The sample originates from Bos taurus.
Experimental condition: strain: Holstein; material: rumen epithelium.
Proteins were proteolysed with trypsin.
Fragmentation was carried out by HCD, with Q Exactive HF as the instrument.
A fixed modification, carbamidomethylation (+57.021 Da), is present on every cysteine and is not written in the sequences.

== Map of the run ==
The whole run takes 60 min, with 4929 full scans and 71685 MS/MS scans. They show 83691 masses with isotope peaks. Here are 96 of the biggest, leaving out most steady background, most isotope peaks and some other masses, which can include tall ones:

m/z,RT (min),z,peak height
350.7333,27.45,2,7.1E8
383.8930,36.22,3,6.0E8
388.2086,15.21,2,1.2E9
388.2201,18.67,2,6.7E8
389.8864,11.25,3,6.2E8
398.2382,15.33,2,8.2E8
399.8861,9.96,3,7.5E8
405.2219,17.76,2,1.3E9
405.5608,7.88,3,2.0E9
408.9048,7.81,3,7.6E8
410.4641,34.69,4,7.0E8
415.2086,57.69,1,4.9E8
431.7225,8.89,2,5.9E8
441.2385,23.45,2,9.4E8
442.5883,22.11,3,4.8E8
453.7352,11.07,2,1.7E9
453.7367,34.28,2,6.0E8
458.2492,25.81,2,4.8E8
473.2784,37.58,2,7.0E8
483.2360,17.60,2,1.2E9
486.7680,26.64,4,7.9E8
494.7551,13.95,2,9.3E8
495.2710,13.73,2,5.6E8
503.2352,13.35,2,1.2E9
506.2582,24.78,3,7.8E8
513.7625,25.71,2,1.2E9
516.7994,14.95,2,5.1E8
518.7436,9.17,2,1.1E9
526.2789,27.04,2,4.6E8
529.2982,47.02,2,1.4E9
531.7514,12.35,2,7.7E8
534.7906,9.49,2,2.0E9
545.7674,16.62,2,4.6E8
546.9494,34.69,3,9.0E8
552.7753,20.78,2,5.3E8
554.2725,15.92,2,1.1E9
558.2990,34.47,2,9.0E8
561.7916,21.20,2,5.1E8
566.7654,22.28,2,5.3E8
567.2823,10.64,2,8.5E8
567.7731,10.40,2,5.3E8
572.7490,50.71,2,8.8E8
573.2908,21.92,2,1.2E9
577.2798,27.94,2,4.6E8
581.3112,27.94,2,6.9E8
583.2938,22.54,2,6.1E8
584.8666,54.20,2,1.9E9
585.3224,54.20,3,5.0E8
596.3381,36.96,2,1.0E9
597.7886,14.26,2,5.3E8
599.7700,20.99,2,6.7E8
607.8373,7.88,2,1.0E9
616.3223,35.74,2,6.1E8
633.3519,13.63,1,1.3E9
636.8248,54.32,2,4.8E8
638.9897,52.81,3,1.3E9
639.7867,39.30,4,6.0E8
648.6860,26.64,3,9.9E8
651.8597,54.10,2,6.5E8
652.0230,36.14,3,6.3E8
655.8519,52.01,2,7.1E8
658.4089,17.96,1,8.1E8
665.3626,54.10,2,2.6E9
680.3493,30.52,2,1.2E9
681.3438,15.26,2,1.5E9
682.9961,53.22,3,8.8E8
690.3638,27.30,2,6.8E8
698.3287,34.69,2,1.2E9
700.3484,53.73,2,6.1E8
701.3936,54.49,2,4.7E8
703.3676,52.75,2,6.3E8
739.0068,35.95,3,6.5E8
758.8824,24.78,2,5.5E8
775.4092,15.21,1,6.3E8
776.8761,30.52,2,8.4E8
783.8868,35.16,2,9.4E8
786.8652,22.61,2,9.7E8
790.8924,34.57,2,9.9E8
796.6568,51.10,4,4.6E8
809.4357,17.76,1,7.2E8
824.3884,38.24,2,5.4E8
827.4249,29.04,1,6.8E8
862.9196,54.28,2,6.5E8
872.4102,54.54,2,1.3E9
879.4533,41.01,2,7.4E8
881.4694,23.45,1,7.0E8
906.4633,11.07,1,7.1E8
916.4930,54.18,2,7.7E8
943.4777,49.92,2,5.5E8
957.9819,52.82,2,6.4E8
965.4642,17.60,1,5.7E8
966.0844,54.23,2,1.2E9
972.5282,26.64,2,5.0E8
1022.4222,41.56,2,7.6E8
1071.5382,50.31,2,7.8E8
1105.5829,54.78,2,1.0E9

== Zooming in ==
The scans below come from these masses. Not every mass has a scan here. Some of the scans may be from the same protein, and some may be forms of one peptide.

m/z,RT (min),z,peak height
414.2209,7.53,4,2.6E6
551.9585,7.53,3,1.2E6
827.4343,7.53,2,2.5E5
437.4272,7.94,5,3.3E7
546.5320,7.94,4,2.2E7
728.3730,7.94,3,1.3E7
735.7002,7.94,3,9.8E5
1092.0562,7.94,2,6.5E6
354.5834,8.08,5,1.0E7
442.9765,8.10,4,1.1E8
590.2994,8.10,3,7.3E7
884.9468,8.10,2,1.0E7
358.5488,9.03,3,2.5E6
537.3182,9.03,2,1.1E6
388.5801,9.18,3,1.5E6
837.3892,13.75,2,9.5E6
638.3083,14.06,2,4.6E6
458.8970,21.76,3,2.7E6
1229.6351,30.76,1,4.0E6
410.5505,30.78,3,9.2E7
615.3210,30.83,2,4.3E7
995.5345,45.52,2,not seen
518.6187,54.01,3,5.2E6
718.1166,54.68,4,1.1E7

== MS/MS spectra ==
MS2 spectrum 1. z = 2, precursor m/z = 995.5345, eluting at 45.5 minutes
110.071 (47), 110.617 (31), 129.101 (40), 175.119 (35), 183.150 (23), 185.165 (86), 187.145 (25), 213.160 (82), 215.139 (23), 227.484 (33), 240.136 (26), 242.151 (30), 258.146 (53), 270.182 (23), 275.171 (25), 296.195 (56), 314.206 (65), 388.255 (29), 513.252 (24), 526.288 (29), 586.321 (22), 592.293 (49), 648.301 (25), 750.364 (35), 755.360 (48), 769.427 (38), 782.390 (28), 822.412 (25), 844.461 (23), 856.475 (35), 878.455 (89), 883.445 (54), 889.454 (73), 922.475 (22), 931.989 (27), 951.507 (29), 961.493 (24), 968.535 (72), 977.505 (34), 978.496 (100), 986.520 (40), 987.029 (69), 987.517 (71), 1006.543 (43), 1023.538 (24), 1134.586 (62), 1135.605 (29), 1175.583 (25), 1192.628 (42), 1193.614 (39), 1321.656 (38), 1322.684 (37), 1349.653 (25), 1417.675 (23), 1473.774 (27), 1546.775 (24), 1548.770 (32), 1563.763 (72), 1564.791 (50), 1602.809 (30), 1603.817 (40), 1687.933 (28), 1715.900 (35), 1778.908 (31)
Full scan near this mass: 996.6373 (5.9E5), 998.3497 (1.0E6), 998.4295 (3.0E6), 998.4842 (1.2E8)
Annotated peaks: 129.101 -> y1-H2O, 185.165 -> a2, 213.160 -> b2, 258.146 -> y2-NH3, 275.171 -> y2, 296.195 -> b3-H2O, 314.206 -> b3, 388.255 -> y3, 782.390 -> y12^2+, 878.455 -> y7, 889.454 -> y14^2+, 922.475 -> b15^2+, 986.520 -> prec-H2O^2+, 987.029 -> prec-NH3^2+, 1006.543 -> y8, 1192.628 -> y9, 1321.656 -> y10, 1473.774 -> b12, 1563.763 -> y12, 1602.809 -> b13, 1603.817 -> b13 iso1, 1715.900 -> b14
Suggested sequence: LVTINQEWKPIEELQK with a sodium ion in place of a proton (+21.982 Da); the site is not settled
Match confidence: probable

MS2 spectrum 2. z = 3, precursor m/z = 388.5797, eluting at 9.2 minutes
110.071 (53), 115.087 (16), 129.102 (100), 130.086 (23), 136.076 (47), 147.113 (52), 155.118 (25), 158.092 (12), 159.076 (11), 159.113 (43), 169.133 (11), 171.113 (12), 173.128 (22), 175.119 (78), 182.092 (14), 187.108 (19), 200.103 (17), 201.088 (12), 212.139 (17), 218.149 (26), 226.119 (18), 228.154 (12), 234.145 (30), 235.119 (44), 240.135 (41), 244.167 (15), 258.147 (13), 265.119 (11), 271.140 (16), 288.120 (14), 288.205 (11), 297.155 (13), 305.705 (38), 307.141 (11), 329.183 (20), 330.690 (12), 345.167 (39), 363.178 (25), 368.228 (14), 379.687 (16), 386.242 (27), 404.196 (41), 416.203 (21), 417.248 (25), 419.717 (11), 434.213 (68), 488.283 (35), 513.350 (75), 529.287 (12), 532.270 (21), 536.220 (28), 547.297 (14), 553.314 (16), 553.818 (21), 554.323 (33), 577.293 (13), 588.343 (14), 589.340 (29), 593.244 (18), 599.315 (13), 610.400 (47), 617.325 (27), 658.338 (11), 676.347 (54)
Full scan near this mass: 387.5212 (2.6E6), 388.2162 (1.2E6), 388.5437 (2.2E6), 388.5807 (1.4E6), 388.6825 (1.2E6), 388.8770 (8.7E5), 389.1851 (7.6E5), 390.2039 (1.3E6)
Annotated peaks: 158.092 -> y1-NH3, 175.119 -> y1, 305.705 -> y5^2+, 368.228 -> b4-H2O, 386.242 -> b4, 513.350 -> y4, 554.323 -> b6, 610.400 -> y5
Suggested sequence: KAVSPAPPIKR
Match confidence: probable

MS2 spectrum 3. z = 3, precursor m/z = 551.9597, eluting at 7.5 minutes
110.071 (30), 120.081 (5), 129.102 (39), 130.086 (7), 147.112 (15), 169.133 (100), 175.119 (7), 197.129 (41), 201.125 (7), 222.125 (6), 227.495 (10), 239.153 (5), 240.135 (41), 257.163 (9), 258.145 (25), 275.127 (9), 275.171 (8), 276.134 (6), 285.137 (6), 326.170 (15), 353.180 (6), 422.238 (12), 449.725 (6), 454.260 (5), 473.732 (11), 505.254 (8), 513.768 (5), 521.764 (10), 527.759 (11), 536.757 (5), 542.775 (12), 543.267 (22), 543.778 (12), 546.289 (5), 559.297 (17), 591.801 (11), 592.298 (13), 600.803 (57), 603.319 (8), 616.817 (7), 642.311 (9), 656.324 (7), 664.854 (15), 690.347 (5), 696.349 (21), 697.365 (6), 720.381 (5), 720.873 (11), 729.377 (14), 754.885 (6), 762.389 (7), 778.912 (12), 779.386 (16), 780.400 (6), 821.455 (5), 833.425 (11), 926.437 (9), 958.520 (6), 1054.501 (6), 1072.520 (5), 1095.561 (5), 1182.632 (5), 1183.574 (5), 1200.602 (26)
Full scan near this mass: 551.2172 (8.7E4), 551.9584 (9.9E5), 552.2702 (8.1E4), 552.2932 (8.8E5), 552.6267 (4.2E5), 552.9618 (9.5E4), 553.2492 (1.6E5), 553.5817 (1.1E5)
Annotated peaks: 110.071 -> Imm-H, 120.081 -> Imm-F, 129.102 -> y1-H2O, 130.086 -> y1-NH3, 147.112 -> y1, 169.133 -> a2, 197.129 -> b2, 257.163 -> y2-H2O, 258.145 -> y2-NH3, 275.127 -> int HH, 275.171 -> y2, 276.134 -> int FQ, 285.137 -> int HF, 326.170 -> b3, 353.180 -> b7-NH3^2+, 422.238 -> y3, 454.260 -> b4, 505.254 -> int PGNVH, 546.289 -> prec-NH3^3+, 559.297 -> y4, 592.298 -> y10-NH3^2+, 600.803 -> y10^2+, 616.817 -> b11^2+, 642.311 -> int PGNVHH, 664.854 -> y11^2+, 690.347 -> b12^2+, 696.349 -> y5, 720.381 -> y12-H2O^2+, 720.873 -> y12-NH3^2+, 729.377 -> y12^2+, 778.912 -> y13^2+, 821.455 -> b8, 833.425 -> y6, 958.520 -> b9, 1095.561 -> b10, 1183.574 -> y10-NH3, 1200.602 -> y10
Suggested sequence: PVEKPGNVHHHFQK
Match confidence: secure

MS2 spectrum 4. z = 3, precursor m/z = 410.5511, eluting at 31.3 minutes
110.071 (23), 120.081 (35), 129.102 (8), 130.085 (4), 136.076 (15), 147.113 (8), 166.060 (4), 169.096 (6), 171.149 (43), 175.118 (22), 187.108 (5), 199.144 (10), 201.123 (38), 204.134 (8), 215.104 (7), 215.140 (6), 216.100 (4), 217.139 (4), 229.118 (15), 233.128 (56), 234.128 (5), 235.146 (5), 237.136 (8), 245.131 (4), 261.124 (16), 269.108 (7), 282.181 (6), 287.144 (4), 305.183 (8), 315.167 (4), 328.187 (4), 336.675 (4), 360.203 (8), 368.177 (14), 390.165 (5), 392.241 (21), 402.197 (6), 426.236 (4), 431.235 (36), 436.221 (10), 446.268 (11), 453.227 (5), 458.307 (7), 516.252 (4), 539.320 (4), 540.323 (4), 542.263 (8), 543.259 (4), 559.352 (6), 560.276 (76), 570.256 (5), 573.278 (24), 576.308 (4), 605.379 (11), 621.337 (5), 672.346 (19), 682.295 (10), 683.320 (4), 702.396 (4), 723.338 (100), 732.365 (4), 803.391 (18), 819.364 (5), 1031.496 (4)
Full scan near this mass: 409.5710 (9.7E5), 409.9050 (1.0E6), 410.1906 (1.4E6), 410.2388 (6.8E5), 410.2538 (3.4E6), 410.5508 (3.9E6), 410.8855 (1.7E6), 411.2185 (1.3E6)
Annotated peaks: 110.071 -> Imm-H, 129.102 -> y1-H2O, 130.085 -> y1-NH3, 147.113 -> y1, 171.149 -> a2, 199.144 -> b2, 287.144 -> y5^2+, 305.183 -> y3, 328.187 -> int VDL, 336.675 -> y6^2+, 402.197 -> y7^2+, 436.221 -> y4, 516.252 -> y9^2+, 542.263 -> b10^2+, 573.278 -> y5, 672.346 -> y6, 803.391 -> y7, 1031.496 -> y9
Suggested sequence: VVDLMVHMASK
Match confidence: secure

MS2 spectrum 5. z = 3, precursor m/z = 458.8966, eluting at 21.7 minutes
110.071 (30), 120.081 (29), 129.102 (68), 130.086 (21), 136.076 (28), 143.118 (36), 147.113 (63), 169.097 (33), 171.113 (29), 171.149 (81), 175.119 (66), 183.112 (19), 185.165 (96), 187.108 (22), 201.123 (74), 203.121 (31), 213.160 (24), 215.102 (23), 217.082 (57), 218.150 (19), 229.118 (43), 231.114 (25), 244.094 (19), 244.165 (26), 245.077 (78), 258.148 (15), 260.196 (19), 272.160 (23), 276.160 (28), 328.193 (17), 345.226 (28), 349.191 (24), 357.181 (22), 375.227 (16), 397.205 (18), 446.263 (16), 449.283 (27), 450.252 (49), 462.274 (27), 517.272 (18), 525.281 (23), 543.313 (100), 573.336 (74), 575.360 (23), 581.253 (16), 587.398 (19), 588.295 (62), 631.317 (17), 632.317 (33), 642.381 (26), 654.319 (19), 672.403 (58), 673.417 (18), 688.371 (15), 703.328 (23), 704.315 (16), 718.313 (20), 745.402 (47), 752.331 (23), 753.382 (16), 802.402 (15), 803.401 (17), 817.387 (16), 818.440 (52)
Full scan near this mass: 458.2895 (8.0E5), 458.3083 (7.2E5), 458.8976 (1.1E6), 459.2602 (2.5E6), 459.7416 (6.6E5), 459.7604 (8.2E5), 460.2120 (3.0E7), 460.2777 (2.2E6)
Compared with scan 4, this peptide measures about 145.04 Da heavier. Moved by the same mass: that scan's y4 to 581.253 (y5 here), y5 to 718.313 (y6 here), y6 to 817.387 (y7 here).
Annotated peaks: 110.071 -> Imm-H, 171.149 -> a2, 258.148 -> y2-H2O, 276.160 -> y2, 581.253 -> y5, 654.319 -> y6-CH4SO, 718.313 -> y6, 817.387 -> y7
Suggested sequence: VVDLMVHM[Oxidation]ASKE
Match confidence: probable
Likely also present: VDQIIMAK [z=2] - 147.113 -> y1, 215.102 -> b2, 218.150 -> y2, 349.191 -> y3, 462.274 -> y4, 575.360 -> y5, 818.440 -> y7

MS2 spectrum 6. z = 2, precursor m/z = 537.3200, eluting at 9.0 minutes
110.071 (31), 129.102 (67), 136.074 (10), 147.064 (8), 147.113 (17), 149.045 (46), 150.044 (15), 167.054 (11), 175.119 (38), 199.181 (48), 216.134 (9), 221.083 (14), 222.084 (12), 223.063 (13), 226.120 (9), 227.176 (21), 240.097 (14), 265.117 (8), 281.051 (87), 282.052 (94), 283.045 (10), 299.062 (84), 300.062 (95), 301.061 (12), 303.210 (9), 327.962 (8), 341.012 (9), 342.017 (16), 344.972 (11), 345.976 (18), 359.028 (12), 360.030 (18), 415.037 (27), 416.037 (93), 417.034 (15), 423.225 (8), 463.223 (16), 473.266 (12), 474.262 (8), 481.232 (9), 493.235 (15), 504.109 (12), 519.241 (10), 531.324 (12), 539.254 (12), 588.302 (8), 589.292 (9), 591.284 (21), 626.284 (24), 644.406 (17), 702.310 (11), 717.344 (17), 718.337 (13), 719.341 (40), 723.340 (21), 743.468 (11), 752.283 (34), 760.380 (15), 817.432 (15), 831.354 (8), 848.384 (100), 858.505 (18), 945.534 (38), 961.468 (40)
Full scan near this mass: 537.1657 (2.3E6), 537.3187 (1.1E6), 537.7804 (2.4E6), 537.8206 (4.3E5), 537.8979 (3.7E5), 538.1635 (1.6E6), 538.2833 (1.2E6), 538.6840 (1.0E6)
Annotated peaks: 129.102 -> y1-H2O, 147.113 -> y1, 216.134 -> b2, 303.210 -> y2, 473.266 -> y8^2+, 531.324 -> y4, 644.406 -> y5, 743.468 -> y6, 858.505 -> y7, 945.534 -> y8
Suggested sequence: KSDVILDRK
Match confidence: probable
Likely also present: DRDYSDHPSGGSYR [z=3] - 175.119 -> y1, 539.254 -> y5, 626.284 -> y6, 723.340 -> y7, 752.283 -> b6

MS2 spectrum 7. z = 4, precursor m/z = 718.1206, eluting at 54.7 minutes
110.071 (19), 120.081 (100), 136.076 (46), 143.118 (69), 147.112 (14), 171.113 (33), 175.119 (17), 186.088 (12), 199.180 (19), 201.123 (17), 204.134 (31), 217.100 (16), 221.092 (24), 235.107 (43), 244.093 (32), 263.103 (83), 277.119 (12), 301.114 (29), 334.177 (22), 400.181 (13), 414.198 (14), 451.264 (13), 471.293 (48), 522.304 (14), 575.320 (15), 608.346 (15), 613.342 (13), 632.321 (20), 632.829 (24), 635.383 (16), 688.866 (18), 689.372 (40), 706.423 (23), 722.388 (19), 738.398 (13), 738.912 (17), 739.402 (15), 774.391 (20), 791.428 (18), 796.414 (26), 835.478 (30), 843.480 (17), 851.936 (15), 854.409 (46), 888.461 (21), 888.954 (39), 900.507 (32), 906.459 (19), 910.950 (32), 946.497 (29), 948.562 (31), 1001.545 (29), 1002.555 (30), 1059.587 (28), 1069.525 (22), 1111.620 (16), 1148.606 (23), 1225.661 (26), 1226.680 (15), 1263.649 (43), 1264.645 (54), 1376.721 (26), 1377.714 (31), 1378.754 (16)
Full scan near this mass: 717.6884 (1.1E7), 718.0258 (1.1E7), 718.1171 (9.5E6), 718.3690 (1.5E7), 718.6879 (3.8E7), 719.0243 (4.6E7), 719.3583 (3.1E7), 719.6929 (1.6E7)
Annotated peaks: 110.071 -> Imm-H, 120.081 -> Imm-F, 136.076 -> Imm-Y, 143.118 -> a2, 147.112 -> y1, 171.113 -> b2, 414.198 -> b4, 471.293 -> y4, 608.346 -> y5, 613.342 -> y10^2+, 722.388 -> y6, 835.478 -> y7, 888.461 -> b8-H2O, 906.459 -> b8, 948.562 -> y8, 1069.525 -> b9, 1111.620 -> y9, 1225.661 -> y10, 1378.754 -> y12-NH3
Suggested sequence: GLENLHLEYFEEAVNYLLNHPQVK
Match confidence: secure

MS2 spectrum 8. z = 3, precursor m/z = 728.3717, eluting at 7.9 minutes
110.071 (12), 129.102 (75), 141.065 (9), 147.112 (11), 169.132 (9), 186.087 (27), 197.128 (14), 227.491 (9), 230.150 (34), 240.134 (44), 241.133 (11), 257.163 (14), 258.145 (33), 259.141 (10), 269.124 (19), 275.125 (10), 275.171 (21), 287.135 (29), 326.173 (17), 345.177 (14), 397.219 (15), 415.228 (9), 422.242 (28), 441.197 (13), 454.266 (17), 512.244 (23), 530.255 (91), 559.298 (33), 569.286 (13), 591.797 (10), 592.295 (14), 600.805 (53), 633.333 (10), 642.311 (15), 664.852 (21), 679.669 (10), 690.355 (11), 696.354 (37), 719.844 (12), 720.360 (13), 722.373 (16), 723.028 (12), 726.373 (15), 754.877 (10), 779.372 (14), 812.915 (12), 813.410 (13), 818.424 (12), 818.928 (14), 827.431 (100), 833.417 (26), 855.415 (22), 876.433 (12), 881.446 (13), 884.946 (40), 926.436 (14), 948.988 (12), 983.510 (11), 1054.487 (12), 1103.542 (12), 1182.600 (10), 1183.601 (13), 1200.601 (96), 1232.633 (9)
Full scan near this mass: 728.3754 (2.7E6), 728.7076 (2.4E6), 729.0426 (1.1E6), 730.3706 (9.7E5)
Relative to scan 3, this peptide measures about 529.24 Da heavier. Recurring here: scan 3's y2, y3, y4, y5, y6, y10, y10^2+ and y11^2+. Shifted by that mass, divided by the ion's charge: scan 3's b2 to 726.373 (b8 here), b3 to 855.415 (b9 here), b4 to 983.510 (b10 here), b11^2+ to 881.446 (b17^2+ here).
Annotated peaks: 110.071 -> Imm-H, 129.102 -> y1-H2O, 147.112 -> y1, 169.132 -> int PV-CO, 186.087 -> b3, 197.128 -> int PV, 230.150 -> int TK, 257.163 -> y2-H2O, 258.145 -> y2-NH3, 259.141 -> a4, 269.124 -> b4-H2O, 275.125 -> int HH, 275.171 -> y2, 287.135 -> b4, 326.173 -> int PVE, 345.177 -> int TKD, 397.219 -> b5-H2O, 415.228 -> b5, 422.242 -> y3, 441.197 -> int DPVE, 454.266 -> int PVEK, 512.244 -> b6-H2O, 530.255 -> b6, 559.298 -> y4, 592.295 -> y10-NH3^2+, 600.805 -> y10^2+, 642.311 -> int PGNVHH, 664.852 -> y11^2+, 690.355 -> y18^3+, 696.354 -> y5, 720.360 -> y12-H2O^2+, 722.373 -> prec-H2O^3+, 726.373 -> b8, 812.915 -> b16^2+, 813.410 -> b16^2+ iso1, 818.424 -> y14-H2O^2+, 818.928 -> y14-NH3^2+, 827.431 -> y14^2+, 833.417 -> y6, 855.415 -> b9, 876.433 -> y15-NH3^2+, 881.446 -> b17^2+, 884.946 -> y15^2+, 948.988 -> y16^2+, 983.510 -> b10, 1103.542 -> y9, 1200.601 -> y10
Suggested sequence: GGATKDPVEKPGNVHHHFQK
Match confidence: secure

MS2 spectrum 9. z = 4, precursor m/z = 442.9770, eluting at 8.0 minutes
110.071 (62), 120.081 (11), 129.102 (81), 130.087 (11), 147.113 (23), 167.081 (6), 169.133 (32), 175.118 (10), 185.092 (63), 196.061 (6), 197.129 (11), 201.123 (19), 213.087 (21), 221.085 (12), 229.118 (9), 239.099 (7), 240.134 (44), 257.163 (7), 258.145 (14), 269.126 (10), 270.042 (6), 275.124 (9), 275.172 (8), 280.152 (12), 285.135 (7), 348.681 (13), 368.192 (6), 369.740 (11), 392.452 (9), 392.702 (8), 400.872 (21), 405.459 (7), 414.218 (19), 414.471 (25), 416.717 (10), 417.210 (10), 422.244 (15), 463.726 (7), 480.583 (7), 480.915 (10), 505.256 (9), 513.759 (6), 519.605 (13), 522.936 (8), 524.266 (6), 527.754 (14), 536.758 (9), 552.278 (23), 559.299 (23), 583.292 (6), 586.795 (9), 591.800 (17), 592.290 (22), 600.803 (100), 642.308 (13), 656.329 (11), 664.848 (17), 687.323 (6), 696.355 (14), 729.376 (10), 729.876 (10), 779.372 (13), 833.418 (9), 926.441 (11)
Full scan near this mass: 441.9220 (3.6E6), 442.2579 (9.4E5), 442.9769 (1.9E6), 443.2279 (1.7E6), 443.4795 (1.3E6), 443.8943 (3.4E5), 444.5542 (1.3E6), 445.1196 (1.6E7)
Relative to scan 3, the neutral mass is about 115.02 Da heavier. Recurring here: scan 3's y2, y3, y4, y5, y6, y10^2+, y11^2+ and y12^2+.
Annotated peaks: 110.071 -> Imm-H, 120.081 -> Imm-F, 129.102 -> y1-H2O, 130.087 -> y1-NH3, 147.113 -> y1, 169.133 -> int PV-CO, 185.092 -> a2, 197.129 -> int PV, 201.123 -> int VE-CO, 213.087 -> b2, 229.118 -> int VE, 257.163 -> y2-H2O, 258.145 -> y2-NH3, 269.126 -> int PGN, 275.124 -> int HH, 275.172 -> y2, 280.152 -> y4^2+, 285.135 -> int HF, 348.681 -> y5^2+, 368.192 -> int PGNV, 400.872 -> y10^3+, 414.218 -> y14^4+, 414.471 -> y14^4+ iso1, 417.210 -> y6^2+, 422.244 -> y3, 519.605 -> y13^3+, 552.278 -> y9^2+, 559.299 -> y4, 592.290 -> y10-NH3^2+, 600.803 -> y10^2+, 642.308 -> int PGNVHH, 656.329 -> y11-NH3^2+, 664.848 -> y11^2+, 696.355 -> y5, 729.376 -> y12^2+, 729.876 -> y12^2+ iso1, 833.418 -> y6
Suggested sequence: DPVEKPGNVHHHFQK
Match confidence: secure

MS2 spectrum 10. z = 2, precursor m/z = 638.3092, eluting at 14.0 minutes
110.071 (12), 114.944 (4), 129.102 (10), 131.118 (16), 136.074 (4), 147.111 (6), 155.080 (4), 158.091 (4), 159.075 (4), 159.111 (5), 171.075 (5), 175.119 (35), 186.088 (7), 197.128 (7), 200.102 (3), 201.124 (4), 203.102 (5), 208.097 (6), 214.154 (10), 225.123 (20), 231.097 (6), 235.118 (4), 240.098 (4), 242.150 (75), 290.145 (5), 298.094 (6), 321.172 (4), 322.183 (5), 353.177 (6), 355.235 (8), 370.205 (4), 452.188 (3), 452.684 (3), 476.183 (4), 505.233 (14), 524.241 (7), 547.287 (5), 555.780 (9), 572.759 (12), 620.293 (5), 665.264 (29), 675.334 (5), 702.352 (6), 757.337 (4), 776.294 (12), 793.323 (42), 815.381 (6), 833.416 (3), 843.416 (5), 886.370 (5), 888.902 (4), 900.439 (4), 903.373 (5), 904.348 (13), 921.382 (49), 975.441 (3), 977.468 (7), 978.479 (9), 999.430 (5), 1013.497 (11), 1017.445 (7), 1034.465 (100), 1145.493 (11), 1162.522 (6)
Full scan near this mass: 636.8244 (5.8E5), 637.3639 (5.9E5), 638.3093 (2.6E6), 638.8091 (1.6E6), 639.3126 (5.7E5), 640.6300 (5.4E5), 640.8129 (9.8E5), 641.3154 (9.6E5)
Annotated peaks: 158.091 -> y1-NH3, 175.119 -> y1, 214.154 -> a2, 225.123 -> b2-NH3, 242.150 -> b2, 290.145 -> y2, 355.235 -> b3, 370.205 -> int QLQ, 452.188 -> y7-H2O^2+, 452.684 -> y7-NH3^2+, 505.233 -> y4, 572.759 -> y9-H2O^2+, 665.264 -> y5, 776.294 -> y6-NH3, 793.323 -> y6, 903.373 -> y7-H2O, 904.348 -> y7-NH3, 921.382 -> y7, 1017.445 -> y8-NH3, 1034.465 -> y8, 1145.493 -> y9-NH3, 1162.522 -> y9
Suggested sequence: IQLQQCSQDR
Match confidence: secure

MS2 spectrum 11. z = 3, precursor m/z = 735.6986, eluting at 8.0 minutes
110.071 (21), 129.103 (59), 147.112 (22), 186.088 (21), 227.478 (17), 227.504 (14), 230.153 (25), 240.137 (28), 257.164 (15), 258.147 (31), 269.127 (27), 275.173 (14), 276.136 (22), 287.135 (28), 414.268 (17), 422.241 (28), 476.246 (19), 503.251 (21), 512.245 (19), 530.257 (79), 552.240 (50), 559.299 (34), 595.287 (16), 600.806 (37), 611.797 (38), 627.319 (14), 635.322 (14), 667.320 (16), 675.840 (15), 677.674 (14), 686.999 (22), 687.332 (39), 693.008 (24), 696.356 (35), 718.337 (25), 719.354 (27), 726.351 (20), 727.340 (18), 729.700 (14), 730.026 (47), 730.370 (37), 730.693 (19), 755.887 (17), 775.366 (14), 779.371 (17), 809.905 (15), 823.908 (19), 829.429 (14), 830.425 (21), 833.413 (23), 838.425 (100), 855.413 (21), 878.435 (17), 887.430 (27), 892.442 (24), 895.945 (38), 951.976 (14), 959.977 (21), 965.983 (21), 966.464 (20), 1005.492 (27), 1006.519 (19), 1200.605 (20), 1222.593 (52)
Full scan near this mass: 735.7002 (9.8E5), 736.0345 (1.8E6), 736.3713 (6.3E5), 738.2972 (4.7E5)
Annotated peaks: none
Suggested sequence: no reliable match

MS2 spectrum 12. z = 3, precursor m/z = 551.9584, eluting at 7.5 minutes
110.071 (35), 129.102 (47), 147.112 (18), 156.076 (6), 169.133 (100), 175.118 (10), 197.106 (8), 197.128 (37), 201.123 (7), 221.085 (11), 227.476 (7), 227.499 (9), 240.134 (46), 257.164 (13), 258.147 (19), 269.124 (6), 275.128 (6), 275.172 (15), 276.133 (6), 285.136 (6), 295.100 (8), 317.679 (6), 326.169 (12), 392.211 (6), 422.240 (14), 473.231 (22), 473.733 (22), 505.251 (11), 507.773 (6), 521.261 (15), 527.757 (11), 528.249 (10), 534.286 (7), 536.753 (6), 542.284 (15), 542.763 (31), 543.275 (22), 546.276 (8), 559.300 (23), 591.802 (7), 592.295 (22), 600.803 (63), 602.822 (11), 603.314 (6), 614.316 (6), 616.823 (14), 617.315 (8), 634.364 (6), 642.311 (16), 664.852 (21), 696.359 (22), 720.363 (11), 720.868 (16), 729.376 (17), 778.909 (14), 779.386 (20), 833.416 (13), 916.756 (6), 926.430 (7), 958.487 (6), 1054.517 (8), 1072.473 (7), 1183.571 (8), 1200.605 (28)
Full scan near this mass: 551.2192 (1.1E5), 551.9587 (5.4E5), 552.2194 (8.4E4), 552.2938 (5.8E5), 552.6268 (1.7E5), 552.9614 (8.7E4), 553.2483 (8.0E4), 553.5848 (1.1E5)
The same precursor as scan 3 and at about the same time. The peaks in common include scan 3's y4, y5, y6, y10, y10^2+, y11^2+, y12^2+ and y13^2+.
Annotated peaks: 110.071 -> Imm-H, 129.102 -> y1-H2O, 147.112 -> y1, 169.133 -> a2, 197.128 -> b2, 257.164 -> y2-H2O, 258.147 -> y2-NH3, 269.124 -> int PGN, 275.128 -> int HH, 275.172 -> y2, 276.133 -> int FQ, 285.136 -> int HF, 326.169 -> b3, 422.240 -> y3, 505.251 -> int PGNVH, 534.286 -> b5-NH3, 546.276 -> prec-NH3^3+, 559.300 -> y4, 592.295 -> y10-NH3^2+, 600.803 -> y10^2+, 616.823 -> b11^2+, 642.311 -> int PGNVHH, 664.852 -> y11^2+, 696.359 -> y5, 720.363 -> y12-H2O^2+, 720.868 -> y12-NH3^2+, 729.376 -> y12^2+, 778.909 -> y13^2+, 833.416 -> y6, 1183.571 -> y10-NH3, 1200.605 -> y10
Suggested sequence: PVEKPGNVHHHFQK
Match confidence: secure

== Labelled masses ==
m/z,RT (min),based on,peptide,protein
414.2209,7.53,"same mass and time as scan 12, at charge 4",PVEKPGNVHHHFQK,Serpin domain-containing protein (E1B8B5)
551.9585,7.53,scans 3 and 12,PVEKPGNVHHHFQK,Serpin domain-containing protein (E1B8B5)
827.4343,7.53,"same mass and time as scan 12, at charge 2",PVEKPGNVHHHFQK,Serpin domain-containing protein (E1B8B5)
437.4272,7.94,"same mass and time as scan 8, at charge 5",GGATKDPVEKPGNVHHHFQK,Serpin domain-containing protein (E1B8B5)
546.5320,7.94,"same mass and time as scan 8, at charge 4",GGATKDPVEKPGNVHHHFQK,Serpin domain-containing protein (E1B8B5)
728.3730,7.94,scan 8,GGATKDPVEKPGNVHHHFQK,Serpin domain-containing protein (E1B8B5)
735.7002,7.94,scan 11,unlabelled,-
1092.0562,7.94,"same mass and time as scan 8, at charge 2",GGATKDPVEKPGNVHHHFQK,Serpin domain-containing protein (E1B8B5)
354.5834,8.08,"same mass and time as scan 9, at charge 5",DPVEKPGNVHHHFQK,Serpin domain-containing protein (E1B8B5)
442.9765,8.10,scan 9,DPVEKPGNVHHHFQK,Serpin domain-containing protein (E1B8B5)
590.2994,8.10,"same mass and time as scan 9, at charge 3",DPVEKPGNVHHHFQK,Serpin domain-containing protein (E1B8B5)
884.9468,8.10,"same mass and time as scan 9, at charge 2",DPVEKPGNVHHHFQK,Serpin domain-containing protein (E1B8B5)
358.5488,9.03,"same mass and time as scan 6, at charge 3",KSDVILDRK,C10H15orf48
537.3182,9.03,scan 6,KSDVILDRK,C10H15orf48
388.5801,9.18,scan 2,KAVSPAPPIKR,NDUFA7
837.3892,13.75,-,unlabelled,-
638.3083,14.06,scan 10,IQLQQCSQDR,LYPD3
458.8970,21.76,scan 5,VVDLMVHM[Oxidation]ASKE,GAPDH
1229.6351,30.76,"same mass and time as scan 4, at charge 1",VVDLMVHMASK,GAPDH
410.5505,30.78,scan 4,VVDLMVHMASK,GAPDH
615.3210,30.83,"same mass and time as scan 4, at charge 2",VVDLMVHMASK,GAPDH
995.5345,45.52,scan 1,LVTINQEWKPIEELQK with a sodium ion in place of a proton (+21.982 Da) (unlocalised),C10H15orf48
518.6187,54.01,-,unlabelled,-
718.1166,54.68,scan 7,GLENLHLEYFEEAVNYLLNHPQVK,ACOT2

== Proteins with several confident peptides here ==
- Scans 1 and 6: 2 peptides of Chromosome 10 C15orf48 homolog (C10H15orf48, A5PK67). These scans cover residues 37-45 and 62-77 of its 83 residues.
- Scans 3, 8, 9 and 12: 3 peptides of Serpin domain-containing protein (LOC519132, E1B8B5). These scans cover residues 68-87 of its 389 residues.
- Scans 4 and 5: 2 peptides of Glyceraldehyde-3-phosphate dehydrogenase (GAPDH, P10096). These scans cover residues 322-333 of its 333 residues.